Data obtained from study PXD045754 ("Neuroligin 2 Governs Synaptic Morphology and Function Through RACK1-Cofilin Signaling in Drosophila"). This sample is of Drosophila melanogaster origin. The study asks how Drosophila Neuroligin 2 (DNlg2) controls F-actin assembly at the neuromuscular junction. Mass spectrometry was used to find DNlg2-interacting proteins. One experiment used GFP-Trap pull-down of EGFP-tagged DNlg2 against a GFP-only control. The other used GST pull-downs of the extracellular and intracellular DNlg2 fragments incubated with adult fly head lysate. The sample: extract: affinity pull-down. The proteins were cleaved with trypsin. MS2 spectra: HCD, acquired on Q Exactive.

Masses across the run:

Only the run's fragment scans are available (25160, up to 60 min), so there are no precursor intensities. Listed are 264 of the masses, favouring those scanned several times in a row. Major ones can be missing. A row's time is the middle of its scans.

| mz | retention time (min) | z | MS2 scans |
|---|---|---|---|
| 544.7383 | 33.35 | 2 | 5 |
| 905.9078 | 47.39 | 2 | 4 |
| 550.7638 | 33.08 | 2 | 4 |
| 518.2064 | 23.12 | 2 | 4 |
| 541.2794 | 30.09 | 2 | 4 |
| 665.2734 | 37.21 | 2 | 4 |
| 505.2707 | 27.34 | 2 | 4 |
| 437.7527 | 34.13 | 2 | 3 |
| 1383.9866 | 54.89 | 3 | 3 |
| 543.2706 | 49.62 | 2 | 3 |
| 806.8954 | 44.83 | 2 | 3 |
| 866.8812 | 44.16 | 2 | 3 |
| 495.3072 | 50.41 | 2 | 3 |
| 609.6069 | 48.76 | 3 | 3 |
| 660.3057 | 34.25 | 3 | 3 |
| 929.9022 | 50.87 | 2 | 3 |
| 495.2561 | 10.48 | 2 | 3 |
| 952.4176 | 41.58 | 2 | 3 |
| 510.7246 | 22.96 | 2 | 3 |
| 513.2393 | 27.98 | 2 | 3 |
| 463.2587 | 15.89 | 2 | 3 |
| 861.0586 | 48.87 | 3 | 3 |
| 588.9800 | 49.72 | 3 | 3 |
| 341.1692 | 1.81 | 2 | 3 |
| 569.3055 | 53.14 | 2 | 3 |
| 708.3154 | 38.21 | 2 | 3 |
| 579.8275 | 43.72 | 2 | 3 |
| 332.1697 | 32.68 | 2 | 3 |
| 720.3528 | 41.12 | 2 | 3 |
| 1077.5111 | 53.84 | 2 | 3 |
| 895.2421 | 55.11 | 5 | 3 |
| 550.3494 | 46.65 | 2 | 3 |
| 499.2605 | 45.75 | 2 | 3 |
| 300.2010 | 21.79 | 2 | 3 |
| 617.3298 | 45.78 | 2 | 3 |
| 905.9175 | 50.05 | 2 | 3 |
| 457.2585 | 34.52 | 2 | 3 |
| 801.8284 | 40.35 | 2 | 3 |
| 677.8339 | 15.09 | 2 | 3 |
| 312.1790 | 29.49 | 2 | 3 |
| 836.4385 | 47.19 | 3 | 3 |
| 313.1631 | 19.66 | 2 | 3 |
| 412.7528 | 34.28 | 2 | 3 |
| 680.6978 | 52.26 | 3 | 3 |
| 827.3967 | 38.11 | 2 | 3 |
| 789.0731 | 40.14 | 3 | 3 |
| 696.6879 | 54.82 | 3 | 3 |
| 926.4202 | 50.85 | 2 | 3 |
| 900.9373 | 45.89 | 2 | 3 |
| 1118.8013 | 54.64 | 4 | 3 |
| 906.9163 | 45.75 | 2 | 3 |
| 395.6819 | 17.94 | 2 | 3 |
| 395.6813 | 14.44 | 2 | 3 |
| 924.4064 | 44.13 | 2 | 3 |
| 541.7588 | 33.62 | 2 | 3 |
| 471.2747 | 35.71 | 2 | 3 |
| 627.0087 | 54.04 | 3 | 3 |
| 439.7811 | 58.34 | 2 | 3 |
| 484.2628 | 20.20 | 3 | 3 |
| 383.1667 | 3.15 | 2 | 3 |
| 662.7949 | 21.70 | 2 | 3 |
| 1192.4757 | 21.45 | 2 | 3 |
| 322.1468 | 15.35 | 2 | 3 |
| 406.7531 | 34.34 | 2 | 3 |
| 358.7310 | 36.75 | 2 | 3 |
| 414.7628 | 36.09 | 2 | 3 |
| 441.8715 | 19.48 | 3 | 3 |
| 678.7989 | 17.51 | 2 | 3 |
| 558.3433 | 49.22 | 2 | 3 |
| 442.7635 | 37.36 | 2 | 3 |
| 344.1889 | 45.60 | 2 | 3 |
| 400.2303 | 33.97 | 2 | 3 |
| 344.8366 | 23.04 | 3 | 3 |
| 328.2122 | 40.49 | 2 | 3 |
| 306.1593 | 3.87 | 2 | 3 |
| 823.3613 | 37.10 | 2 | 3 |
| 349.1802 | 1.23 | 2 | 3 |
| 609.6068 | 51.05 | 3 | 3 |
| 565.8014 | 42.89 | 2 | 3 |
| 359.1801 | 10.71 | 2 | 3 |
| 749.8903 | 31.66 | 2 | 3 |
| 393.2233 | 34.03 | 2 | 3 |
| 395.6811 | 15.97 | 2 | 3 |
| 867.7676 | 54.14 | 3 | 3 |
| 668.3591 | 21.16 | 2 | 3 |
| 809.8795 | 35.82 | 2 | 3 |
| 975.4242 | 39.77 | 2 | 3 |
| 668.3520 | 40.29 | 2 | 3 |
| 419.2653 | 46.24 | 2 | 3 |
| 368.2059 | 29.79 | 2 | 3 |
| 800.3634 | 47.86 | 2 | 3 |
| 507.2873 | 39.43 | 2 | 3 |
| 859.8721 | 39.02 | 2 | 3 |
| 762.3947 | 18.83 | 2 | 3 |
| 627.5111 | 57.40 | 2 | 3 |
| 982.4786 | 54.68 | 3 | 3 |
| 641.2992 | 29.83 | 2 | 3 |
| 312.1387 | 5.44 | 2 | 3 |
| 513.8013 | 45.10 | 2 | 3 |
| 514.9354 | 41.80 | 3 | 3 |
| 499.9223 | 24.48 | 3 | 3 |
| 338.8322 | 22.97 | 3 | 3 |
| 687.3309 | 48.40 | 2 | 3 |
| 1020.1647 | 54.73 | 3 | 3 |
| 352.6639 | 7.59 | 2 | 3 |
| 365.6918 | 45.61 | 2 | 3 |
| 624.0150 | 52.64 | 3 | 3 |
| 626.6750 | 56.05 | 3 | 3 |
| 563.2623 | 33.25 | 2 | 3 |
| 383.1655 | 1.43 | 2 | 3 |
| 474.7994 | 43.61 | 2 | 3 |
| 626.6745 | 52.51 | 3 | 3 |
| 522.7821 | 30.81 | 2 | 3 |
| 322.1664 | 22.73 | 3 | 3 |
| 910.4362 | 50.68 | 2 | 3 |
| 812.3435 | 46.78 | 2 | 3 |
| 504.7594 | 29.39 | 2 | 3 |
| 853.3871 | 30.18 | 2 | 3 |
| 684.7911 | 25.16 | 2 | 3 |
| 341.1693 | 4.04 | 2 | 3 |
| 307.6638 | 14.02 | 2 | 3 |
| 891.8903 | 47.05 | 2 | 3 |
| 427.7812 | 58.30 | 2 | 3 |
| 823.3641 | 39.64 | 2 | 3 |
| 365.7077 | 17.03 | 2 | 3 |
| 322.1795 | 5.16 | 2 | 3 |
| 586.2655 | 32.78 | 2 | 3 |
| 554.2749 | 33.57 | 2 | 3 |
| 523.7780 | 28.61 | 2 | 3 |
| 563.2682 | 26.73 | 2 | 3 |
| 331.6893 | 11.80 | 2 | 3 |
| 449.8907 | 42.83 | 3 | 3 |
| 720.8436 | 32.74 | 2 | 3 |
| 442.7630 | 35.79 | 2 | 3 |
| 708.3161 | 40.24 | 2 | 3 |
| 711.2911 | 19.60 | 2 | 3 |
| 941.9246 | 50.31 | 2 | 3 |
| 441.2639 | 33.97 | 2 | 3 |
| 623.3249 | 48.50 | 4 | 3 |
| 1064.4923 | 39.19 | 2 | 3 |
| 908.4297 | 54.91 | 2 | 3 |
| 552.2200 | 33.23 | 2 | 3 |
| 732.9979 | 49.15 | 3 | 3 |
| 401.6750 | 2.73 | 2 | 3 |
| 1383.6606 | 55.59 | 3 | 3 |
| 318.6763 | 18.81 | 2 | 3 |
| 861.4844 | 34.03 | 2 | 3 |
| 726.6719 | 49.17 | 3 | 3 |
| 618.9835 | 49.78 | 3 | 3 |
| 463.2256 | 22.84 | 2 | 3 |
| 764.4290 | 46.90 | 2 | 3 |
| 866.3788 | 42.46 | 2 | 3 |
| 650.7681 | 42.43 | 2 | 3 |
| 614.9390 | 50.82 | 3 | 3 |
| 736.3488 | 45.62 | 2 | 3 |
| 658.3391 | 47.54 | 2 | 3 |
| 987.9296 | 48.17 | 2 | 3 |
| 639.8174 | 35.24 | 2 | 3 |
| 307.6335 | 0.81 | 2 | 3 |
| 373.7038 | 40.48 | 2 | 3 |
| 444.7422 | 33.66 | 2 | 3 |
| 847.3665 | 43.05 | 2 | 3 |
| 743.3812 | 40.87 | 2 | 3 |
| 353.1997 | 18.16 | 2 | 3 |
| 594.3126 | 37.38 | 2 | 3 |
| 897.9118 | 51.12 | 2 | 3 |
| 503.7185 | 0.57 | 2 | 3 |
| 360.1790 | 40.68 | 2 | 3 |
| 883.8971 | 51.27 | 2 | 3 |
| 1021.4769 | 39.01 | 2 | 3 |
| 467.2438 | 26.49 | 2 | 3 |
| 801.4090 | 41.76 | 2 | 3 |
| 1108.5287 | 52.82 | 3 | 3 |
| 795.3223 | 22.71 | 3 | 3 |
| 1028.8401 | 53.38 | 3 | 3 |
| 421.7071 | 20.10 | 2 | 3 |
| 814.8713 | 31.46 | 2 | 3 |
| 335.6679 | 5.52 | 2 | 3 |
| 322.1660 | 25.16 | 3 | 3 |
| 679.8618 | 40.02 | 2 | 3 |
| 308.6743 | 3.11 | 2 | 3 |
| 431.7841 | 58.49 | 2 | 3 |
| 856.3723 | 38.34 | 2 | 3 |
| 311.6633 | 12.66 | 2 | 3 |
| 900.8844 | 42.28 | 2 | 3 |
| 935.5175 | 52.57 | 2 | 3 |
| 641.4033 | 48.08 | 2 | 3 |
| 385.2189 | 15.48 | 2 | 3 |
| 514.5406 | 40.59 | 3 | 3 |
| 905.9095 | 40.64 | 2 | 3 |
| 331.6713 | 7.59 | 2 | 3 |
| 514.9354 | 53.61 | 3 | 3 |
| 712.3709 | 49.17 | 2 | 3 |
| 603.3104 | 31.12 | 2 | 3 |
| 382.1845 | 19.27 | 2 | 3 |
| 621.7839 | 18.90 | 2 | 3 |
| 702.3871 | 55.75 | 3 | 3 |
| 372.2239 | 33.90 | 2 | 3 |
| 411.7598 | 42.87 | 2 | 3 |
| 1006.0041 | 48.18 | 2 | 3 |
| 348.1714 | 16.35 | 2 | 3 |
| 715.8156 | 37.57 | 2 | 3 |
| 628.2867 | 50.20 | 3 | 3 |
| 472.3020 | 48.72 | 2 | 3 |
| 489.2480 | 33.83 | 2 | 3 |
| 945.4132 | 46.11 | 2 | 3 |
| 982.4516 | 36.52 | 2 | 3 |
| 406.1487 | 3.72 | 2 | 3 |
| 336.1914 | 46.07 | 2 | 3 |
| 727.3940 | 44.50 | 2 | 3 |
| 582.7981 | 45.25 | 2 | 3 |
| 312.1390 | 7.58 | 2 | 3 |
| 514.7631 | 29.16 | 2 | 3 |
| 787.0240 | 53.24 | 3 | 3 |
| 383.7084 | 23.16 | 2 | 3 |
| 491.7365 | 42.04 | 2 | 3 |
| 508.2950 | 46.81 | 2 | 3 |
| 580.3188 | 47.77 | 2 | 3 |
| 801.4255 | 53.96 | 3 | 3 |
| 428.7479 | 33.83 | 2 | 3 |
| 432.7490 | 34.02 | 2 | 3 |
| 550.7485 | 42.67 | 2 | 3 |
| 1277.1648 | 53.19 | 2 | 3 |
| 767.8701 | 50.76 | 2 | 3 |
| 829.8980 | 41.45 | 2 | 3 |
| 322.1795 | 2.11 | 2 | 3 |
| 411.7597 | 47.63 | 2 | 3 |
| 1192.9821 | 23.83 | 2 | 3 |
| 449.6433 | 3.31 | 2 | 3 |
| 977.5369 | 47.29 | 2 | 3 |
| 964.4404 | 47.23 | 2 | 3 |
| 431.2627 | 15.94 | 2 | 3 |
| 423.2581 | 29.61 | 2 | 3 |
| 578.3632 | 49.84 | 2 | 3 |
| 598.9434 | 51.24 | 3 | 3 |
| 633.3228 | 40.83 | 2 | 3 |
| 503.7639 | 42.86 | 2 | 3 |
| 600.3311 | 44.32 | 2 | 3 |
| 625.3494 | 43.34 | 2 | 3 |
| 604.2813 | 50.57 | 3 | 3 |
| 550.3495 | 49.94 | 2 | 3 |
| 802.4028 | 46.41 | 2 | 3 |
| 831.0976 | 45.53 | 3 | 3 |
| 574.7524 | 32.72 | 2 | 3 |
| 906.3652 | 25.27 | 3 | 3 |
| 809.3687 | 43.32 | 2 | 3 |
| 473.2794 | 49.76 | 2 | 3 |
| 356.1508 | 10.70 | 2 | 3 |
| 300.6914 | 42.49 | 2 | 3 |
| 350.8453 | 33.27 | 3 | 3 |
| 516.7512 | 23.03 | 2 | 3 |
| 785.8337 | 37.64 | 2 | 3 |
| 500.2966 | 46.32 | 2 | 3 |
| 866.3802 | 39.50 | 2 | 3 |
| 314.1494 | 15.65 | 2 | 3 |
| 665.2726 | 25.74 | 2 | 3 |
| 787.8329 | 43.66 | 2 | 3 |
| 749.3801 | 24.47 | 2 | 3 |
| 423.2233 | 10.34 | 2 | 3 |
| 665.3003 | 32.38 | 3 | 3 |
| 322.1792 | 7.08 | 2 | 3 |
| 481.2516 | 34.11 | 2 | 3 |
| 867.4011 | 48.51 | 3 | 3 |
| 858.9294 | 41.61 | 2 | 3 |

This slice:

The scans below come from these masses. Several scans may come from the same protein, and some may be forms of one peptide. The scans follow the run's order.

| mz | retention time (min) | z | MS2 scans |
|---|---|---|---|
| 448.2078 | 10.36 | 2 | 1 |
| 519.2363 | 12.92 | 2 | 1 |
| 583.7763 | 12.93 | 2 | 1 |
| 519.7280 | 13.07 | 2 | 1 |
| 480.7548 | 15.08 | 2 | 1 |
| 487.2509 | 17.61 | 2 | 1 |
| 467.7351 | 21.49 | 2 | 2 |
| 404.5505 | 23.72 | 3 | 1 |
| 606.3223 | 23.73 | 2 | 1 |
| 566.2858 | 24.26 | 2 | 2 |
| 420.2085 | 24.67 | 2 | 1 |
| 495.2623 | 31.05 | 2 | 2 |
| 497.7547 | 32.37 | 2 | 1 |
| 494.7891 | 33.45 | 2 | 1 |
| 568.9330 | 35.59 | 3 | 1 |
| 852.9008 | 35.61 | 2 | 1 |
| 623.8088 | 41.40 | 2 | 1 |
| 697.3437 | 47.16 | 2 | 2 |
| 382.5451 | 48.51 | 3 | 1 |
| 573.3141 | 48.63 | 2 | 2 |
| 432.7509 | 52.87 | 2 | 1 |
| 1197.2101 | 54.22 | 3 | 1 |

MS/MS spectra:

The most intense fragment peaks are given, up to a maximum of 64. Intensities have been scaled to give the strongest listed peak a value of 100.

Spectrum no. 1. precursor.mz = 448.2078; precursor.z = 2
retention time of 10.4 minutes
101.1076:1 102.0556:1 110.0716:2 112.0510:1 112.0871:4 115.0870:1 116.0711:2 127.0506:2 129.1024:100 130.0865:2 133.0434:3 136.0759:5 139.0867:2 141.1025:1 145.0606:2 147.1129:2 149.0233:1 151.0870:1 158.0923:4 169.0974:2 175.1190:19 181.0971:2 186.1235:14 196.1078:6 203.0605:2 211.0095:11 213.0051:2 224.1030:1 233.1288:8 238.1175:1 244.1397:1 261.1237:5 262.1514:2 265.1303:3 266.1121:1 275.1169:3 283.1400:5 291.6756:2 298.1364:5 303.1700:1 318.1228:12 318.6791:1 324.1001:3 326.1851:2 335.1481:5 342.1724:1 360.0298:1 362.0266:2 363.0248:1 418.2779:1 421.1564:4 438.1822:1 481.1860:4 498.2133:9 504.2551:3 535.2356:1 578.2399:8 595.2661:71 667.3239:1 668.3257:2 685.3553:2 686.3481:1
Peak labels: 101.1076: K immonium | 112.0871: R-NH3 immonium | 133.0434: C(cam) immonium | 136.0759: Y immonium | 145.0606: a2 | 158.0923: y1-NH3 | 175.1190: y1 | 283.1400: b3-H2O | 298.1364: y4^2+ | 318.1228: y2-NH3 | 335.1481: y2 | 421.1564: PYC[Carbamidomethyl] internal | 481.1860: y3-NH3 | 498.2133: y3 | 578.2399: y4-NH3 | 595.2661: y4
Shortlist:
  DGKPYC[Carbamidomethyl]R | highly likely, 95%
Protein: Paxillin (Pax, Q9BPQ9)

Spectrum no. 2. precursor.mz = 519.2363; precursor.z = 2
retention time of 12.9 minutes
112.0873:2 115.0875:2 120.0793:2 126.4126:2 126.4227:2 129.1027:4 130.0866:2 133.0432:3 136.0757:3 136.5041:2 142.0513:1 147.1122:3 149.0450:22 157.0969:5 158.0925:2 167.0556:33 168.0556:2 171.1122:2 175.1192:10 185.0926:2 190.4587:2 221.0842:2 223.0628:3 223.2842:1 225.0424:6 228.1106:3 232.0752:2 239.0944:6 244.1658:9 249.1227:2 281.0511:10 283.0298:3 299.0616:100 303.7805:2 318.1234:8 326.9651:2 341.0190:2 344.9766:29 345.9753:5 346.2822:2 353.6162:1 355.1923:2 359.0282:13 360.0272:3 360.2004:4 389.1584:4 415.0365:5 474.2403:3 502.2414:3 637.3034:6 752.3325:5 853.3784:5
Peak labels: 112.0873: R-NH3 immonium | 136.0757: Y immonium | 157.0969: a2 | 158.0925: y1-NH3 | 175.1192: y1 | 185.0926: b2 | 360.2004: y3 | 474.2403: y4 | 637.3034: y5 | 752.3325: y6 | 853.3784: y7
Shortlist:
  SPTDYNGQR | highly likely, 90%
Protein: Protein disulfide-isomerase A6 homolog (CaBP1, Q9V438)

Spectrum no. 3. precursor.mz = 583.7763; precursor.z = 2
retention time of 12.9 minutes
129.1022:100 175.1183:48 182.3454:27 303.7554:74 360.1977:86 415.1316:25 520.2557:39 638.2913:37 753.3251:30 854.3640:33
Peak labels: 175.1183: y1 | 360.1977: y3 | 638.2913: y5 | 753.3251: y6 | 854.3640: y7
Shortlist:
  KSPTDYN[Deamidated]GQR | almost certain, 98%
Protein: Protein disulfide-isomerase A6 homolog (CaBP1, Q9V438)

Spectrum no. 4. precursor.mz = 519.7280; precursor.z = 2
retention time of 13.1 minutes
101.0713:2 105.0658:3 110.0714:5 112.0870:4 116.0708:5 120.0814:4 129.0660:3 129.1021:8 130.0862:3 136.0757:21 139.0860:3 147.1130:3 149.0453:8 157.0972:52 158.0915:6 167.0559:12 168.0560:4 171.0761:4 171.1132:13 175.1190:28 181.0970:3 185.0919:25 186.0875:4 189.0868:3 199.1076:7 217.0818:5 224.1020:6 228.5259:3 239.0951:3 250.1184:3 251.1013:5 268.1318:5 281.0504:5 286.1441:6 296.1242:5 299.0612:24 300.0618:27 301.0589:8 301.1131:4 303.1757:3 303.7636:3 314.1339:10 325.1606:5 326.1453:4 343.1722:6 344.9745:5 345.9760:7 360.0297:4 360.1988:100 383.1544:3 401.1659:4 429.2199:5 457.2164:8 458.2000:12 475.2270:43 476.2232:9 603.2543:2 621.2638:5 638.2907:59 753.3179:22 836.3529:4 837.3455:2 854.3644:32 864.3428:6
Against scan 2, this peptide measures about 0.98 Da heavier. Shared peaks include that scan's b2, y1 and y3. Shifted by that mass: scan 2's y4 to 475.2270, y5 to 638.2907, y6 to 753.3179, y7 to 854.3644.
Peak labels: 101.0713: Q immonium | 112.0870: R-NH3 immonium | 136.0757: Y immonium | 157.0972: a2 | 158.0915: y1-NH3 | 171.1132: PT-CO internal | 175.1190: y1 | 181.0970: PT-H2O internal | 185.0919: b2 | 186.0875: GQ internal | 189.0868: TD-CO internal | 199.1076: PT internal | 217.0818: TD internal | 268.1318: b3-H2O | 286.1441: b3 | 296.1242: PTD-H2O internal | 301.1131: N[Deamidated]GQ internal | 303.1757: y2 | 314.1339: PTD internal | 343.1722: y3-NH3 | 360.1988: y3 | 383.1544: b4-H2O | 401.1659: b4 | 457.2164: y4-H2O | 458.2000: y4-NH3 | 475.2270: y4 | 621.2638: y5-NH3 | 638.2907: y5 | 753.3179: y6 | 836.3529: y7-H2O | 837.3455: y7-NH3 | 854.3644: y7 | 864.3428: b8
Shortlist:
  SPTDYN[Deamidated]GQR | almost certain, 99%
Protein: Protein disulfide-isomerase A6 homolog (CaBP1, Q9V438)

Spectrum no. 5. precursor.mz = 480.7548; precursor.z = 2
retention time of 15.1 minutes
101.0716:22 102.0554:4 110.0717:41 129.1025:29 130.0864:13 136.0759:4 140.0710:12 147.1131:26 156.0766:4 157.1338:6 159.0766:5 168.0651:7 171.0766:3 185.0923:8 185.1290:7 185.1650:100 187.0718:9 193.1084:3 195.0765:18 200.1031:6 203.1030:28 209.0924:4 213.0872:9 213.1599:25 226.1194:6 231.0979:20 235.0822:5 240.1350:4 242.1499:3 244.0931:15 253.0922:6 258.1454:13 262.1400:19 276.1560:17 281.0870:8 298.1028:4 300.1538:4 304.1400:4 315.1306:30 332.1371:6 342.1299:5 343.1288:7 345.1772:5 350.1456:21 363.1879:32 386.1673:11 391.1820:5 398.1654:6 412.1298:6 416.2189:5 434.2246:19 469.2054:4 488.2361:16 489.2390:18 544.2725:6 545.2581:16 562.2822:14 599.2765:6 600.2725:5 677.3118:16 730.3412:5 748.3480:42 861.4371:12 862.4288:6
Peak labels: 101.0716: Q immonium | 129.1025: y1-H2O | 130.0864: y1-NH3 | 147.1131: y1 | 157.1338: LA-CO internal | 159.0766: AD-CO internal | 185.1290: LA internal | 185.1650: a2 | 187.0718: AD internal | 200.1031: QA internal | 213.1599: b2 | 244.0931: DQ internal | 262.1400: y2 | 300.1538: LAD internal | 315.1306: ADQ internal | 345.1772: y3-H2O | 363.1879: y3 | 386.1673: ADQA internal | 416.2189: y4-H2O | 434.2246: y4 | 544.2725: y5-H2O | 545.2581: y5-NH3 | 562.2822: y5 | 677.3118: y6 | 730.3412: y7-H2O | 748.3480: y7 | 861.4371: y8
Shortlist:
  VLADQATDK | almost certain, 99%
Protein: Dihydrolipoyl dehydrogenase (Dld, Q9VVL7)

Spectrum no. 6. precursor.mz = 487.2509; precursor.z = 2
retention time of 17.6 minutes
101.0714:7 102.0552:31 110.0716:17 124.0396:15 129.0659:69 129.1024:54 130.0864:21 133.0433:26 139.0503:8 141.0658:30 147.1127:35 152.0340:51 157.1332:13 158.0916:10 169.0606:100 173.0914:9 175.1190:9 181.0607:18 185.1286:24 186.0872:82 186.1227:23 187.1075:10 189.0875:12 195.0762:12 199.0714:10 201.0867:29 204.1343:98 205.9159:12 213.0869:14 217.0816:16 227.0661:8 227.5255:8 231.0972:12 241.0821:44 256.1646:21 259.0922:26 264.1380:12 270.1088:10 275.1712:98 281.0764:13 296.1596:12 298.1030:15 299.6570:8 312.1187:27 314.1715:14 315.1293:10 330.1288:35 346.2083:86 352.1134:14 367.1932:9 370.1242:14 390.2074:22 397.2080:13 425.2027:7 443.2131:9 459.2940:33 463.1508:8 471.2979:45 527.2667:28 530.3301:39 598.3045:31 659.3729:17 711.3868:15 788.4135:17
Peak labels: 101.0714: Q immonium | 102.0552: E immonium | 129.0659: AG internal | 129.1024: y1-H2O | 130.0864: y1-NH3 | 147.1127: y1 | 157.1332: AL-CO internal | 158.0916: a2 | 169.0606: b2-NH3 | 173.0914: EA-CO internal | 185.1286: AL internal | 186.0872: b2 | 186.1227: y2-H2O | 187.1075: y2-NH3 | 201.0867: EA internal | 204.1343: y2 | 231.0972: EE-CO internal | 241.0821: EE-H2O internal | 256.1646: ALA internal | 259.0922: EE internal | 275.1712: y3 | 296.1596: EAL-H2O internal | 298.1030: b3-NH3 | 312.1187: EEA-H2O internal | 314.1715: EAL internal | 315.1293: b3 | 330.1288: EEA internal | 346.2083: y4 | 443.2131: EEAL internal | 459.2940: y5 | 530.3301: y6 | 659.3729: y7 | 788.4135: y8
Shortlist:
  GQEEALAAGK | almost certain, 99%
Protein: Phosphoglycerate mutase (Pglym78, A5XD83)
Probable co-eluting peptide: EDC[Carbamidomethyl]SEELAHNTR, 3+, precursor 487.54. Ions: 175.1190: y1 | 390.2074: y3 | 527.2667: y4 | 598.3045: y5 | 711.3868: y6

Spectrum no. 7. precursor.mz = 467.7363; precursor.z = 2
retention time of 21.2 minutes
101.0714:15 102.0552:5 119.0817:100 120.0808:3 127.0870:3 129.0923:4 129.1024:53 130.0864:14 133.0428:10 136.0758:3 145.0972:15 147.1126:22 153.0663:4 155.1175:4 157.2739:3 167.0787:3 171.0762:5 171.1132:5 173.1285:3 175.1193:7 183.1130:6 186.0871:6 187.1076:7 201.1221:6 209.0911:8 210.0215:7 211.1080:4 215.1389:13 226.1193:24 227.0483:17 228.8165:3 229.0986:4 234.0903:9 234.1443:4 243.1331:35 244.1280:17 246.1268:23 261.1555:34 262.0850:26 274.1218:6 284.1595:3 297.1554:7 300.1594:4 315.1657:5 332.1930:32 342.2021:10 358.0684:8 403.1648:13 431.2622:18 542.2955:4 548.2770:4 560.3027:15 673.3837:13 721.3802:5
Peak labels: 102.0552: E immonium | 129.1024: y1-H2O | 130.0864: y1-NH3 | 133.0428: C(cam) immonium | 147.1126: y1 | 234.0903: a2 | 244.1280: y2-NH3 | 261.1555: y2 | 262.0850: b2 | 315.1657: y3-NH3 | 332.1930: y3 | 342.2021: LEV internal | 403.1648: C[Carbamidomethyl]LE internal | 431.2622: y4 | 542.2955: y5-H2O | 560.3027: y5 | 673.3837: y6
Shortlist:
  TC[Carbamidomethyl]LEVANK | almost certain, 99%
Protein: Glutamine synthetase 2 cytoplasmic (Gs2, P20478)

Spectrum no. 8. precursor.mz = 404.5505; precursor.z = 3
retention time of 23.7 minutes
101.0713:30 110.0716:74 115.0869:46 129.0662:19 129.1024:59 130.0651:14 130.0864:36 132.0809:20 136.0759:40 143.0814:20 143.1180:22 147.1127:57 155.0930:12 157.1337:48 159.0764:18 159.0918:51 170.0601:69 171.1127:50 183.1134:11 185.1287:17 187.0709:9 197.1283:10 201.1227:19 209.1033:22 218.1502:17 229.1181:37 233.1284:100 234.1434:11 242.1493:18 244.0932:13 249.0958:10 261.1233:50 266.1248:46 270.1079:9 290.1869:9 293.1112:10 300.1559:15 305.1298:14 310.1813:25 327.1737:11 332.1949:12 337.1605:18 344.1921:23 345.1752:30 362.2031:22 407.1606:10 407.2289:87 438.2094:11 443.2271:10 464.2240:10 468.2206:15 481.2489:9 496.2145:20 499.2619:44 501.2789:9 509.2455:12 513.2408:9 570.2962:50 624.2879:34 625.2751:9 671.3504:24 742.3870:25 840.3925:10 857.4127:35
Peak labels: 101.0713: Q immonium | 110.0716: H immonium | 129.1024: y1-H2O | 130.0864: y1-NH3 | 143.1180: a2 | 147.1127: y1 | 171.1127: b2 | 234.1434: y2 | 242.1493: b3 | 300.1559: ALD internal | 327.1737: y6-H2O^2+ | 337.1605: AHQ internal | 344.1921: y3-H2O | 345.1752: y3-NH3 | 362.2031: y3 | 438.2094: TAHQ internal | 481.2489: y4-H2O | 499.2619: y4 | 570.2962: y5 | 671.3504: y6 | 742.3870: y7 | 840.3925: y8-NH3 | 857.4127: y8
Shortlist:
  LGALDATAHQSK | almost certain, 99%
Protein: Protein disulfide-isomerase A6 homolog (CaBP1, Q9V438)

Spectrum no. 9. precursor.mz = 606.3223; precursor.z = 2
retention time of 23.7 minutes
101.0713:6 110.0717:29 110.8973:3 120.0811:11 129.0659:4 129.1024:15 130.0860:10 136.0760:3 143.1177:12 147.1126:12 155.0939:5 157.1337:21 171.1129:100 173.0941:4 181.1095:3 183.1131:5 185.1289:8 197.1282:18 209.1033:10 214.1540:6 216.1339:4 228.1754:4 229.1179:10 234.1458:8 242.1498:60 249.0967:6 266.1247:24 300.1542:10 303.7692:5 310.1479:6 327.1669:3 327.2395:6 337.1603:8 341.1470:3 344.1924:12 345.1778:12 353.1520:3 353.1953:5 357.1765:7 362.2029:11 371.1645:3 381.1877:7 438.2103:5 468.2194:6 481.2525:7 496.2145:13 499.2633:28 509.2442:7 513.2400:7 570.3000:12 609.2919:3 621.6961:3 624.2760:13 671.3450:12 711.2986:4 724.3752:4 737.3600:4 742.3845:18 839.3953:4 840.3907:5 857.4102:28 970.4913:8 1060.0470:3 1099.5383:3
Same neutral mass as scan 8, in a different charge state and at about the same time. The peaks in common include scan 8's y1, y2, y3, y4, y5, y6, y7 and y8.
Peak labels: 101.0713: Q immonium | 110.0717: H immonium | 129.0659: GA internal | 129.1024: y1-H2O | 130.0860: y1-NH3 | 143.1177: a2 | 147.1126: y1 | 157.1337: AL-CO internal | 171.1129: b2 | 181.1095: AH-CO internal | 185.1289: AL internal | 209.1033: AH internal | 214.1540: a3 | 216.1339: y2-H2O | 229.1179: LD internal | 234.1458: y2 | 242.1498: b3 | 266.1247: HQ internal | 300.1542: ALD internal | 337.1603: AHQ internal | 344.1924: y3-H2O | 345.1778: y3-NH3 | 357.1765: GALD internal | 362.2029: y3 | 381.1877: ATAH internal | 438.2103: TAHQ internal | 481.2525: y4-H2O | 499.2633: y4 | 570.3000: y5 | 671.3450: y6 | 724.3752: y7-H2O | 742.3845: y7 | 839.3953: y8-H2O | 840.3907: y8-NH3 | 857.4102: y8 | 970.4913: y9
Shortlist:
  LGALDATAHQSK | almost certain, 99%
Protein: Protein disulfide-isomerase A6 homolog (CaBP1, Q9V438)

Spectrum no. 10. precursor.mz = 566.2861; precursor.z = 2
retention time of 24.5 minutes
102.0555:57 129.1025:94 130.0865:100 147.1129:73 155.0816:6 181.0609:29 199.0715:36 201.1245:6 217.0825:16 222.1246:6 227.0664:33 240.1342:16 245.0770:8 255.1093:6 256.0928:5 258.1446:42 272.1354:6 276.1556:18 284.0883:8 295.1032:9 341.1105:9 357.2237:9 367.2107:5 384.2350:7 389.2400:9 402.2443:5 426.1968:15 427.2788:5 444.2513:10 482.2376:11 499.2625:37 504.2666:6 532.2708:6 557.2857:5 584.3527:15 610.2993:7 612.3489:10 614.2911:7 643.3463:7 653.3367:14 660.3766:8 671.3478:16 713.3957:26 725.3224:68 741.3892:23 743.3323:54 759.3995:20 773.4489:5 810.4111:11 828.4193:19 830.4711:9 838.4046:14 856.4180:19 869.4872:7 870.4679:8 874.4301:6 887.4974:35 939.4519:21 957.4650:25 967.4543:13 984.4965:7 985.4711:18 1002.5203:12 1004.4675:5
Peak labels: 102.0555: a1 | 129.1025: y1-H2O | 130.0865: y1-NH3 | 147.1129: y1 | 217.0825: a2 | 227.0664: b2-H2O | 245.0770: b2 | 258.1446: y2-H2O | 272.1354: RD internal | 276.1556: y2 | 284.0883: b3-H2O | 341.1105: b4-H2O | 384.2350: GGIR internal | 389.2400: y3 | 444.2513: y8^2+ | 504.2666: y4 | 557.2857: prec-H2O^2+ | 610.2993: b6-H2O | 643.3463: y5-NH3 | 725.3224: b7-H2O | 743.3323: b7 | 773.4489: y6 | 828.4193: a8 | 830.4711: y7 | 838.4046: b8-H2O | 856.4180: b8 | 869.4872: y8-H2O | 870.4679: y8-NH3 | 887.4974: y8 | 967.4543: b9-H2O | 1002.5203: y9
Shortlist:
  EDGGIRDIEK | almost certain, 99%
Protein: Glutamine synthetase 2 cytoplasmic (Gs2, P20478)

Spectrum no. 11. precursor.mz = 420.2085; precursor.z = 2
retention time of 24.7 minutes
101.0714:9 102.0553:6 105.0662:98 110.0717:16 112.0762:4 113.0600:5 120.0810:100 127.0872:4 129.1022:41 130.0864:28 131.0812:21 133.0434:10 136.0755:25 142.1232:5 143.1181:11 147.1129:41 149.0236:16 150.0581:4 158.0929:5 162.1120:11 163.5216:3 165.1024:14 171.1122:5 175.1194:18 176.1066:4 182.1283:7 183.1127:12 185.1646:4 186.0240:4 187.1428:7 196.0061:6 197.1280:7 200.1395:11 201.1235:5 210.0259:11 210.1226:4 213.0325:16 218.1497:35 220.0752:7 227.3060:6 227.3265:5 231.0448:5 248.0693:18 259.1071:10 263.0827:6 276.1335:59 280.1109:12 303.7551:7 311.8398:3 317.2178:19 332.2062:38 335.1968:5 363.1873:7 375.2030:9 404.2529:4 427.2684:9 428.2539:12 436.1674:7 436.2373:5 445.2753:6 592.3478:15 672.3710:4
Peak labels: 101.0714: Q immonium | 120.0810: F immonium | 129.1022: y1-H2O | 130.0864: y1-NH3 | 133.0434: C(cam) immonium | 147.1129: y1 | 200.1395: y2-H2O | 201.1235: y2-NH3 | 218.1497: y2 | 220.0752: a2 | 248.0693: b2 | 317.2178: y3 | 375.2030: FQV internal | 427.2684: y4-H2O | 428.2539: y4-NH3 | 436.1674: C[Carbamidomethyl]FQ internal | 445.2753: y4 | 592.3478: y5
Shortlist:
  SC[Carbamidomethyl]FQVAK | highly likely, 90%
Protein: RutC family protein UK114 (UK114, Q9V3W0)

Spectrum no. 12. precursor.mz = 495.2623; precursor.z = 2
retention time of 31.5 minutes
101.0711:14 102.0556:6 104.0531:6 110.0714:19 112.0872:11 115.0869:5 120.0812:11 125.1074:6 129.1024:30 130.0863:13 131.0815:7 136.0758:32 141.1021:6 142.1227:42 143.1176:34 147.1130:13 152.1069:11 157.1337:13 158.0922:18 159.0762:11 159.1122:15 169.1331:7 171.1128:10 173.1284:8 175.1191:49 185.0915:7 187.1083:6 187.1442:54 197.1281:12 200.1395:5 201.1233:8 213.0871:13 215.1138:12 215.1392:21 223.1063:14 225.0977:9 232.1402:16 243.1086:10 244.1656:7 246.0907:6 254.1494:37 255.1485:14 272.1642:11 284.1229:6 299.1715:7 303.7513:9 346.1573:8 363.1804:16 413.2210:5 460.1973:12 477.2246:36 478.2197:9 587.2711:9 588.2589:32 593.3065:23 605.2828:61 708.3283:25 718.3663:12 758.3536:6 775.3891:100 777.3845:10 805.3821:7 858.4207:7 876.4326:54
Peak labels: 101.0711: Q immonium | 104.0531: M immonium | 112.0872: R-NH3 immonium | 131.0815: TG-CO internal | 143.1176: GI-CO internal | 158.0922: y1-NH3 | 159.0762: TG internal | 171.1128: GI internal | 175.1191: y1 | 187.1442: a2 | 197.1281: b2-H2O | 215.1138: y2-NH3 | 215.1392: b2 | 232.1402: y2 | 243.1086: QN internal | 244.1656: a3 | 246.0907: NM internal | 254.1494: b3-H2O | 272.1642: b3 | 299.1715: GIQ internal | 346.1573: y3-NH3 | 363.1804: y3 | 460.1973: y4-NH3 | 477.2246: y4 | 588.2589: y5-NH3 | 605.2828: y5 | 718.3663: y6 | 775.3891: y7 | 858.4207: y8-H2O | 876.4326: y8
Shortlist:
  ITGIQNMGR | almost certain, 99%
Protein: T-complex protein 1 subunit delta (CCT4, Q9VK69)

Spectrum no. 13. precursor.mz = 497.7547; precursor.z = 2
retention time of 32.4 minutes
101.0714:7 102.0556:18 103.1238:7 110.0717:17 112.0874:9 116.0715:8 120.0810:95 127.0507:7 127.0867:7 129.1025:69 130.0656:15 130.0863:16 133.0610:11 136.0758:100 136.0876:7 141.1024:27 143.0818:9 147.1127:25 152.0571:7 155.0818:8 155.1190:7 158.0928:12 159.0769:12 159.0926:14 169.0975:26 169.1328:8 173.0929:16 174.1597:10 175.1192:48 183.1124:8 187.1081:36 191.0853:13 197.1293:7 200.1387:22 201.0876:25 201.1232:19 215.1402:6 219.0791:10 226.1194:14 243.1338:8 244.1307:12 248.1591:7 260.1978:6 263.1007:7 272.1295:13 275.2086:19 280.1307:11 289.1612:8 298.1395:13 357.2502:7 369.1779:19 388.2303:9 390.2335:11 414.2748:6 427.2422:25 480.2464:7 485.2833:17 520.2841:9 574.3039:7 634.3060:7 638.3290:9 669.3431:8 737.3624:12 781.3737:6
Peak labels: 129.1025: y1-H2O | 130.0863: y1-NH3 | 136.0758: Y immonium | 147.1127: y1 | 159.0769: b2 | 260.1978: y2 | 357.2502: y3 | 414.2748: y4 | 574.3039: y5 | 737.3624: y6
Shortlist:
  TGVYC[Carbamidomethyl]GPLK | almost certain, 99%
Protein: ATP-dependent RNA helicase SUV3 homolog, mitochondrial (Suv3, Q9VN03)

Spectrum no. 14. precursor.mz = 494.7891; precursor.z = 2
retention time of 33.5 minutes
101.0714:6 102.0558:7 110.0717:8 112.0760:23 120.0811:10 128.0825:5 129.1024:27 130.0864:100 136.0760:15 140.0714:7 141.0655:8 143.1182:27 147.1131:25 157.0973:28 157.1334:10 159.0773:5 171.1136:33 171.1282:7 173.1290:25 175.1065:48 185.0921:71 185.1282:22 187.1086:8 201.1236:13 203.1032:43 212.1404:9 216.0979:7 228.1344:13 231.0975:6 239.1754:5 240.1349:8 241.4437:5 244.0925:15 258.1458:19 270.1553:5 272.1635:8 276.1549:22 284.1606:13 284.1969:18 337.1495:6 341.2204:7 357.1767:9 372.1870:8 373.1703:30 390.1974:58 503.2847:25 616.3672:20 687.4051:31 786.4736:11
Peak labels: 102.0558: E immonium | 129.1024: y1-H2O | 130.0864: y1-NH3 | 143.1182: VA-CO internal | 147.1131: y1 | 157.1334: AL-CO internal | 171.1136: VA internal | 173.1290: TV-CO internal | 175.1065: a2 | 185.0921: b2-H2O | 185.1282: AL internal | 201.1236: TV internal | 203.1032: b2 | 216.0979: NE-CO internal | 228.1344: IN internal | 244.0925: NE internal | 258.1458: y2-H2O | 272.1635: TVA internal | 276.1549: y2 | 284.1606: b3-H2O | 284.1969: VAL internal | 341.2204: LIN internal | 357.1767: INE internal | 372.1870: y3-H2O | 373.1703: y3-NH3 | 390.1974: y3 | 503.2847: y4 | 616.3672: y5 | 687.4051: y6 | 786.4736: y7
Shortlist:
  TTVALINEK | almost certain, 99%
Protein: Protein NipSnap (Nipsnap, Q9VXK0)

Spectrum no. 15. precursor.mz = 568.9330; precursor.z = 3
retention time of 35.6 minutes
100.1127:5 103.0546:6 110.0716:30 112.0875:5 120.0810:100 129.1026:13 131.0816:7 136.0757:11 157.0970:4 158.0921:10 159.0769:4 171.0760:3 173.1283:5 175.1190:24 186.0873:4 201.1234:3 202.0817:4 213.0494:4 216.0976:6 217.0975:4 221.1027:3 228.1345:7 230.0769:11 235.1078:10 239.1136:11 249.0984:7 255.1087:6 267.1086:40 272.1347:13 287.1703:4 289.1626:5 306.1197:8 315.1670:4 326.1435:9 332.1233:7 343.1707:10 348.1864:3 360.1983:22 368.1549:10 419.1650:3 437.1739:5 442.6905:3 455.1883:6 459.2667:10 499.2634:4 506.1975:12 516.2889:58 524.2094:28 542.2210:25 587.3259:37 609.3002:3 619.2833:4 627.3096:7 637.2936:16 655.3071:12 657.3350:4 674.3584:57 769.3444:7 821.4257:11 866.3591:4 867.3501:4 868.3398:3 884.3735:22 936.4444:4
Peak labels: 110.0716: H immonium | 112.0875: R-NH3 immonium | 120.0810: F immonium | 129.1026: GV-CO internal | 131.0816: SA-CO internal | 157.0970: GV internal | 158.0921: y1-NH3 | 159.0769: SA internal | 173.1283: SI-CO internal | 175.1190: y1 | 186.0873: AN internal | 201.1234: SI internal | 202.0817: ND-CO internal | 216.0976: SAG internal | 217.0975: FS-H2O internal | 228.1345: IN internal | 230.0769: ND internal | 235.1078: FS internal | 239.1136: a2 | 249.0984: b2-H2O | 267.1086: b2 | 272.1347: y2-NH3 | 289.1626: y2 | 315.1670: SIN internal | 343.1707: y3-NH3 | 360.1983: y3 | 368.1549: b3 | 437.1739: b4-H2O | 442.6905: b8^2+ | 455.1883: b4 | 459.2667: y4 | 499.2634: y5-NH3 | 516.2889: y5 | 524.2094: b5-H2O | 542.2210: b5 | 587.3259: y6 | 627.3096: a6 | 637.2936: b6-H2O | 655.3071: b6 | 657.3350: y7-NH3 | 674.3584: y7 | 769.3444: b7 | 821.4257: y8 | 866.3591: b8-H2O | 867.3501: b8-NH3 | 884.3735: b8 | 936.4444: y9
Shortlist:
  HETSSINDFSAGVANR | highly likely, 90%
Protein: Glutamine synthetase 2 cytoplasmic (Gs2, P20478)

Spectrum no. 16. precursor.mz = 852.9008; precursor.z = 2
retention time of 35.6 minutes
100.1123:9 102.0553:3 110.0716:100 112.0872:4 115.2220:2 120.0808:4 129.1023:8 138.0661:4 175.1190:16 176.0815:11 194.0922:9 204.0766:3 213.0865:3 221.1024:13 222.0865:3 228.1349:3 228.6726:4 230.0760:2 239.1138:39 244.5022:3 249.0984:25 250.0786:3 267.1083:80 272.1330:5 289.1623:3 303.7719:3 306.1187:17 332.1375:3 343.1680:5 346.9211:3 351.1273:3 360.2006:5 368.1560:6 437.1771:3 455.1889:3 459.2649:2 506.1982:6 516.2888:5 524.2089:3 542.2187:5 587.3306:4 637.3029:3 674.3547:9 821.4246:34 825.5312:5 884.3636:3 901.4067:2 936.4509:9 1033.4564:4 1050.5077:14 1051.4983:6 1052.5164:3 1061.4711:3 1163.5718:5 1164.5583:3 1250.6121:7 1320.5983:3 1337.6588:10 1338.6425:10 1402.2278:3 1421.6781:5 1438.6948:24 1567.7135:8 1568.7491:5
Same neutral mass as scan 15, in a different charge state and at about the same time. Shared peaks include that scan's y2, y3, y4, y5, y6, y7, y8 and y9.
Peak labels: 102.0553: E immonium | 110.0716: H immonium | 112.0872: R-NH3 immonium | 120.0808: F immonium | 175.1190: y1 | 228.1349: IN internal | 230.0760: ND internal | 239.1138: a2 | 249.0984: b2-H2O | 267.1083: b2 | 272.1330: y2-NH3 | 289.1623: y2 | 343.1680: y3-NH3 | 360.2006: y3 | 368.1560: b3 | 437.1771: b4-H2O | 455.1889: b4 | 459.2649: y4 | 516.2888: y5 | 524.2089: b5-H2O | 542.2187: b5 | 587.3306: y6 | 637.3029: b6-H2O | 674.3547: y7 | 821.4246: y8 | 884.3636: b8 | 936.4509: y9 | 1033.4564: y10-NH3 | 1050.5077: y10 | 1163.5718: y11 | 1250.6121: y12 | 1320.5983: y13-NH3 | 1337.6588: y13 | 1421.6781: y14-NH3 | 1438.6948: y14 | 1567.7135: y15
Shortlist:
  HETSSINDFSAGVANR | almost certain, 99%
Protein: Glutamine synthetase 2 cytoplasmic (Gs2, P20478)

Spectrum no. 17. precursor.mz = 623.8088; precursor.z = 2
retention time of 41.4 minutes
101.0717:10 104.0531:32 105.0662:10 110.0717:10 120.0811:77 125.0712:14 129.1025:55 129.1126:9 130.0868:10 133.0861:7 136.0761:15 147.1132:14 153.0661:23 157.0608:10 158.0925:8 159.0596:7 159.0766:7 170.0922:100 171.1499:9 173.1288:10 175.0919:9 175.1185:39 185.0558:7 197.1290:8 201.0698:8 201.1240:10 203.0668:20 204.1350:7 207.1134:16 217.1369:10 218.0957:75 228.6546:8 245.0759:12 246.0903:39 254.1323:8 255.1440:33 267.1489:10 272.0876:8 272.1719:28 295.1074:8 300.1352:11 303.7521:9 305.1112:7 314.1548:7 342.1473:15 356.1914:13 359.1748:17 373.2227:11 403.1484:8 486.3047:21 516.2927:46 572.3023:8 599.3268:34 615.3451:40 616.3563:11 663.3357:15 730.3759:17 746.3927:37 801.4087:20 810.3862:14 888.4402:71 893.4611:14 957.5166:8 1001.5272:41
Peak labels: 104.0531: M immonium | 129.1126: R immonium | 158.0925: y1-NH3 | 159.0766: SA internal | 173.1288: LS-CO internal | 175.1185: y1 | 201.1240: LS internal | 218.0957: a2 | 245.0759: DE internal | 246.0903: b2 | 255.1440: y2-NH3 | 272.1719: y2 | 342.1473: b3-NH3 | 356.1914: y3-NH3 | 359.1748: b3 | 373.2227: y3 | 403.1484: SADE internal | 486.3047: y4 | 615.3451: y5 | 730.3759: y6 | 801.4087: y7 | 888.4402: y8 | 1001.5272: y9
Shortlist:
  NMLSADEITPR | almost certain, 99%
Protein: Serine protease inhibitor 88Ea (Spn88Ea, Q9VFC2)

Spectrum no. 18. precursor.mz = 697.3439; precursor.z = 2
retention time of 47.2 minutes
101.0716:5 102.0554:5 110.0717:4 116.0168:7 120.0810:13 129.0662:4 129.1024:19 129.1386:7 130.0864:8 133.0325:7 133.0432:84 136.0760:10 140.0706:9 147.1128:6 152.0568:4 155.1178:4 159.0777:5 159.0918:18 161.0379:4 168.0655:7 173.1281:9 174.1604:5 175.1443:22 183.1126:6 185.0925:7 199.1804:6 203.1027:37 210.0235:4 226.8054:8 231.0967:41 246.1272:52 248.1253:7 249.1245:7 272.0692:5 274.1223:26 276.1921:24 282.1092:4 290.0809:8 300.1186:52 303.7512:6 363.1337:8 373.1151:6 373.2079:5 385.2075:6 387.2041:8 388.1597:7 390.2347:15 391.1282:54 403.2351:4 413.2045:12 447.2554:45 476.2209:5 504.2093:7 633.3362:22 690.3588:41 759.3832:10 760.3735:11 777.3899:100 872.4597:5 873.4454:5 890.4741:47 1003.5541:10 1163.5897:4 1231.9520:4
Peak labels: nothing assigned
Shortlist: not identified

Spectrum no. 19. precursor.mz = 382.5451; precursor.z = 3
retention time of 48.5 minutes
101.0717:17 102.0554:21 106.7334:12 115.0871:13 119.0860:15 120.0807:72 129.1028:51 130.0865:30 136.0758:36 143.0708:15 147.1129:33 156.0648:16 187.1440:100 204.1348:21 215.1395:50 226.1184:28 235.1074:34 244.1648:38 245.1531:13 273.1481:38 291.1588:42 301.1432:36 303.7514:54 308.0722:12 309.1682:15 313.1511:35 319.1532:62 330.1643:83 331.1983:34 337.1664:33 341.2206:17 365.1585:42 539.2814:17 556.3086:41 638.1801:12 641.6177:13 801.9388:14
Peak labels: 101.0717: Q immonium | 120.0807: F immonium | 129.1028: y1-H2O | 130.0865: y1-NH3 | 147.1129: y1 | 187.1440: a2 | 215.1395: b2 | 226.1184: PQ internal | 244.1648: y2 | 313.1511: PQS internal | 330.1643: b3 | 331.1983: y3 | 539.2814: y5-NH3 | 556.3086: y5
Shortlist:
  TLDFIPQSPK | almost certain, 99%
Protein: Glutamine synthetase 2 cytoplasmic (Gs2, P20478)

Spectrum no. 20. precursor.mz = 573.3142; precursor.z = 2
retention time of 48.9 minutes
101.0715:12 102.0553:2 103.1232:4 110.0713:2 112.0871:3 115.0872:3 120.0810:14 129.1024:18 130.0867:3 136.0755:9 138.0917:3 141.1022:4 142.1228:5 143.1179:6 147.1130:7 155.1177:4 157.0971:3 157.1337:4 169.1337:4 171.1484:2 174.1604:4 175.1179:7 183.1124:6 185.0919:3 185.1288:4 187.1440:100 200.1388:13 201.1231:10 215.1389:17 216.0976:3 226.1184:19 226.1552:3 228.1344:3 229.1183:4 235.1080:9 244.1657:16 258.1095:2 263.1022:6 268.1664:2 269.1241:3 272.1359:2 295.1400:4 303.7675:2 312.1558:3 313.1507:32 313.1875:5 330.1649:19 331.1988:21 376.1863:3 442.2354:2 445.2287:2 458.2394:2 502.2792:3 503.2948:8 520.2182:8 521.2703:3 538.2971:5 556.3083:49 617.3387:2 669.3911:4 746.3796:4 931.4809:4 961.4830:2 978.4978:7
The same neutral mass as scan 19, in a different charge state and at about the same time. Shared peaks include scan 19's b2, b3, y1, y2, y3 and y5.
Peak labels: 101.0715: Q immonium | 120.0810: F immonium | 129.1024: y1-H2O | 130.0867: y1-NH3 | 147.1130: y1 | 157.0971: SP-CO internal | 185.0919: SP internal | 187.1440: a2 | 201.1231: LD-CO internal | 215.1389: b2 | 216.0976: QS internal | 226.1184: PQ internal | 226.1552: y2-H2O | 229.1183: LD internal | 235.1080: DF-CO internal | 244.1657: y2 | 263.1022: DF internal | 295.1400: PQS-H2O internal | 312.1558: b3-H2O | 313.1507: PQS internal | 313.1875: y3-H2O | 330.1649: b3 | 331.1988: y3 | 376.1863: LDF internal | 442.2354: y4-NH3 | 538.2971: y5-H2O | 556.3083: y5 | 669.3911: y6 | 931.4809: y8
Shortlist:
  TLDFIPQSPK | almost certain, 99%
Protein: Glutamine synthetase 2 cytoplasmic (Gs2, P20478)

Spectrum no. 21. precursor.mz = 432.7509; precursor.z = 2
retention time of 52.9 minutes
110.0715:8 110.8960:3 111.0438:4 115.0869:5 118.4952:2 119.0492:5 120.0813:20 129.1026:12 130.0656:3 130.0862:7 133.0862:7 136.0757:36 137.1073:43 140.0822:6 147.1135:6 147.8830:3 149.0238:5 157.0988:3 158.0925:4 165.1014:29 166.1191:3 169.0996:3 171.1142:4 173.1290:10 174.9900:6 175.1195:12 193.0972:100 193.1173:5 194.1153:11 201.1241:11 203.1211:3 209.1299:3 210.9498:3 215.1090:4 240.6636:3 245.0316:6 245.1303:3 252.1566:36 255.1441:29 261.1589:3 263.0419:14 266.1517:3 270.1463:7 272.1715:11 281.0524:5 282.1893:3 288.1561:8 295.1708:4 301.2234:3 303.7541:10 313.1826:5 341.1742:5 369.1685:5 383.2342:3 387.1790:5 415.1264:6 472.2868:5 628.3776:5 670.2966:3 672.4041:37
Peak labels: nothing assigned
Shortlist: not identified

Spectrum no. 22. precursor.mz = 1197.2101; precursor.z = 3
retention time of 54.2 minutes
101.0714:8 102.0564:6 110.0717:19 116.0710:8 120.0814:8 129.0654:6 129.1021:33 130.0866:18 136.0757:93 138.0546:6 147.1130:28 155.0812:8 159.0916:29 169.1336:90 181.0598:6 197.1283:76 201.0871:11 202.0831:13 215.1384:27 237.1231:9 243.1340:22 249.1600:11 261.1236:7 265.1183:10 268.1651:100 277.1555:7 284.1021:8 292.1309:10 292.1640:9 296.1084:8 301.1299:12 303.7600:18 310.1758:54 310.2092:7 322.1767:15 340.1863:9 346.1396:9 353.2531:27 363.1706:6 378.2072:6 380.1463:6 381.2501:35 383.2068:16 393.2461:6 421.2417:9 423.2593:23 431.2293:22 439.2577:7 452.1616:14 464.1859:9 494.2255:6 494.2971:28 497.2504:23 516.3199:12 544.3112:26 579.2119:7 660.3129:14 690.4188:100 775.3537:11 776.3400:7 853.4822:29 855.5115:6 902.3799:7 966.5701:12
Peak labels: 101.0714: Q immonium | 102.0564: a1 | 129.1021: y1-H2O | 130.0866: y1-NH3 | 136.0757: Y immonium | 147.1130: y1 | 159.0916: W immonium | 215.1384: a2 | 243.1340: b2 | 268.1651: PVA internal | 292.1640: y2-H2O | 310.1758: y2 | 322.1767: b3-H2O | 340.1863: b3 | 380.1463: DTY internal | 381.2501: PVAI internal | 383.2068: PVW internal | 421.2417: b4-H2O | 423.2593: y3 | 431.2293: YPVA internal | 439.2577: b4 | 452.1616: C[Carbamidomethyl]YQ internal | 494.2971: y4 | 497.2504: PVWN internal | 544.3112: PVAIY internal | 660.3129: PVWNY internal | 690.4188: y6 | 853.4822: y7 | 966.5701: y8
Shortlist:
  ELPVWNYDGSSC[Carbamidomethyl]YQAEGSNSDTYLYPVAIYK | highly likely, 90%
Protein: Glutamine synthetase 2 cytoplasmic (Gs2, P20478)

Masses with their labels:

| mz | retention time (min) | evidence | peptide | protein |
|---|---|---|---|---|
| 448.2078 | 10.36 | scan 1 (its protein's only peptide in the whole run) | DGKPYC[Carbamidomethyl]R | Pax (rests on one peptide) |
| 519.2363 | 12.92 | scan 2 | SPTDYNGQR | CaBP1 |
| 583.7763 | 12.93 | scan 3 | KSPTDYN[Deamidated]GQR | CaBP1 |
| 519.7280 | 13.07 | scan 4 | SPTDYN[Deamidated]GQR | CaBP1 |
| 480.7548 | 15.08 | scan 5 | VLADQATDK | Dld |
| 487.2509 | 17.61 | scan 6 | GQEEALAAGK | Pglym78 |
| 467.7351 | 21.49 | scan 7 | TC[Carbamidomethyl]LEVANK | Gs2 |
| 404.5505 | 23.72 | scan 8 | LGALDATAHQSK | CaBP1 |
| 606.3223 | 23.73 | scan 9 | LGALDATAHQSK | CaBP1 |
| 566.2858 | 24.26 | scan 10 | EDGGIRDIEK | Gs2 |
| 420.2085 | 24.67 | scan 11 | SC[Carbamidomethyl]FQVAK | UK114 |
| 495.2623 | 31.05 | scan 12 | ITGIQNMGR | CCT4 |
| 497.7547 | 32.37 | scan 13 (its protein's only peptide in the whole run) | TGVYC[Carbamidomethyl]GPLK | Suv3 (rests on one peptide) |
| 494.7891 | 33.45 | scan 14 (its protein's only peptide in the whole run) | TTVALINEK | Nipsnap (rests on one peptide) |
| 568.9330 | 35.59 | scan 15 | HETSSINDFSAGVANR | Gs2 |
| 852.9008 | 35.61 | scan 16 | HETSSINDFSAGVANR | Gs2 |
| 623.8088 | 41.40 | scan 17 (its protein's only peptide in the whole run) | NMLSADEITPR | Spn88Ea (rests on one peptide) |
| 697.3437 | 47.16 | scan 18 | not assigned | - |
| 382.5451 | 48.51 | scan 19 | TLDFIPQSPK | Gs2 |
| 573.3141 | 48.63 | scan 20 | TLDFIPQSPK | Gs2 |
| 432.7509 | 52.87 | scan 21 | not assigned | - |
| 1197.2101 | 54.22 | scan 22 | ELPVWNYDGSSC[Carbamidomethyl]YQAEGSNSDTYLYPVAIYK | Gs2 |

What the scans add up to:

- Scans 2, 3, 4, 8 and 9: 3 peptides of Protein disulfide-isomerase A6 homolog (CaBP1, Q9V438). These scans cover residues 109-118 and 209-220 of its 433 residues.
- Scans 7, 10, 15, 16, 19, 20 and 22: 5 peptides of Glutamine synthetase 2 cytoplasmic (Gs2, P20478). These scans cover residues 52-92, 122-129, 269-278 and 310-325 of its 369 residues.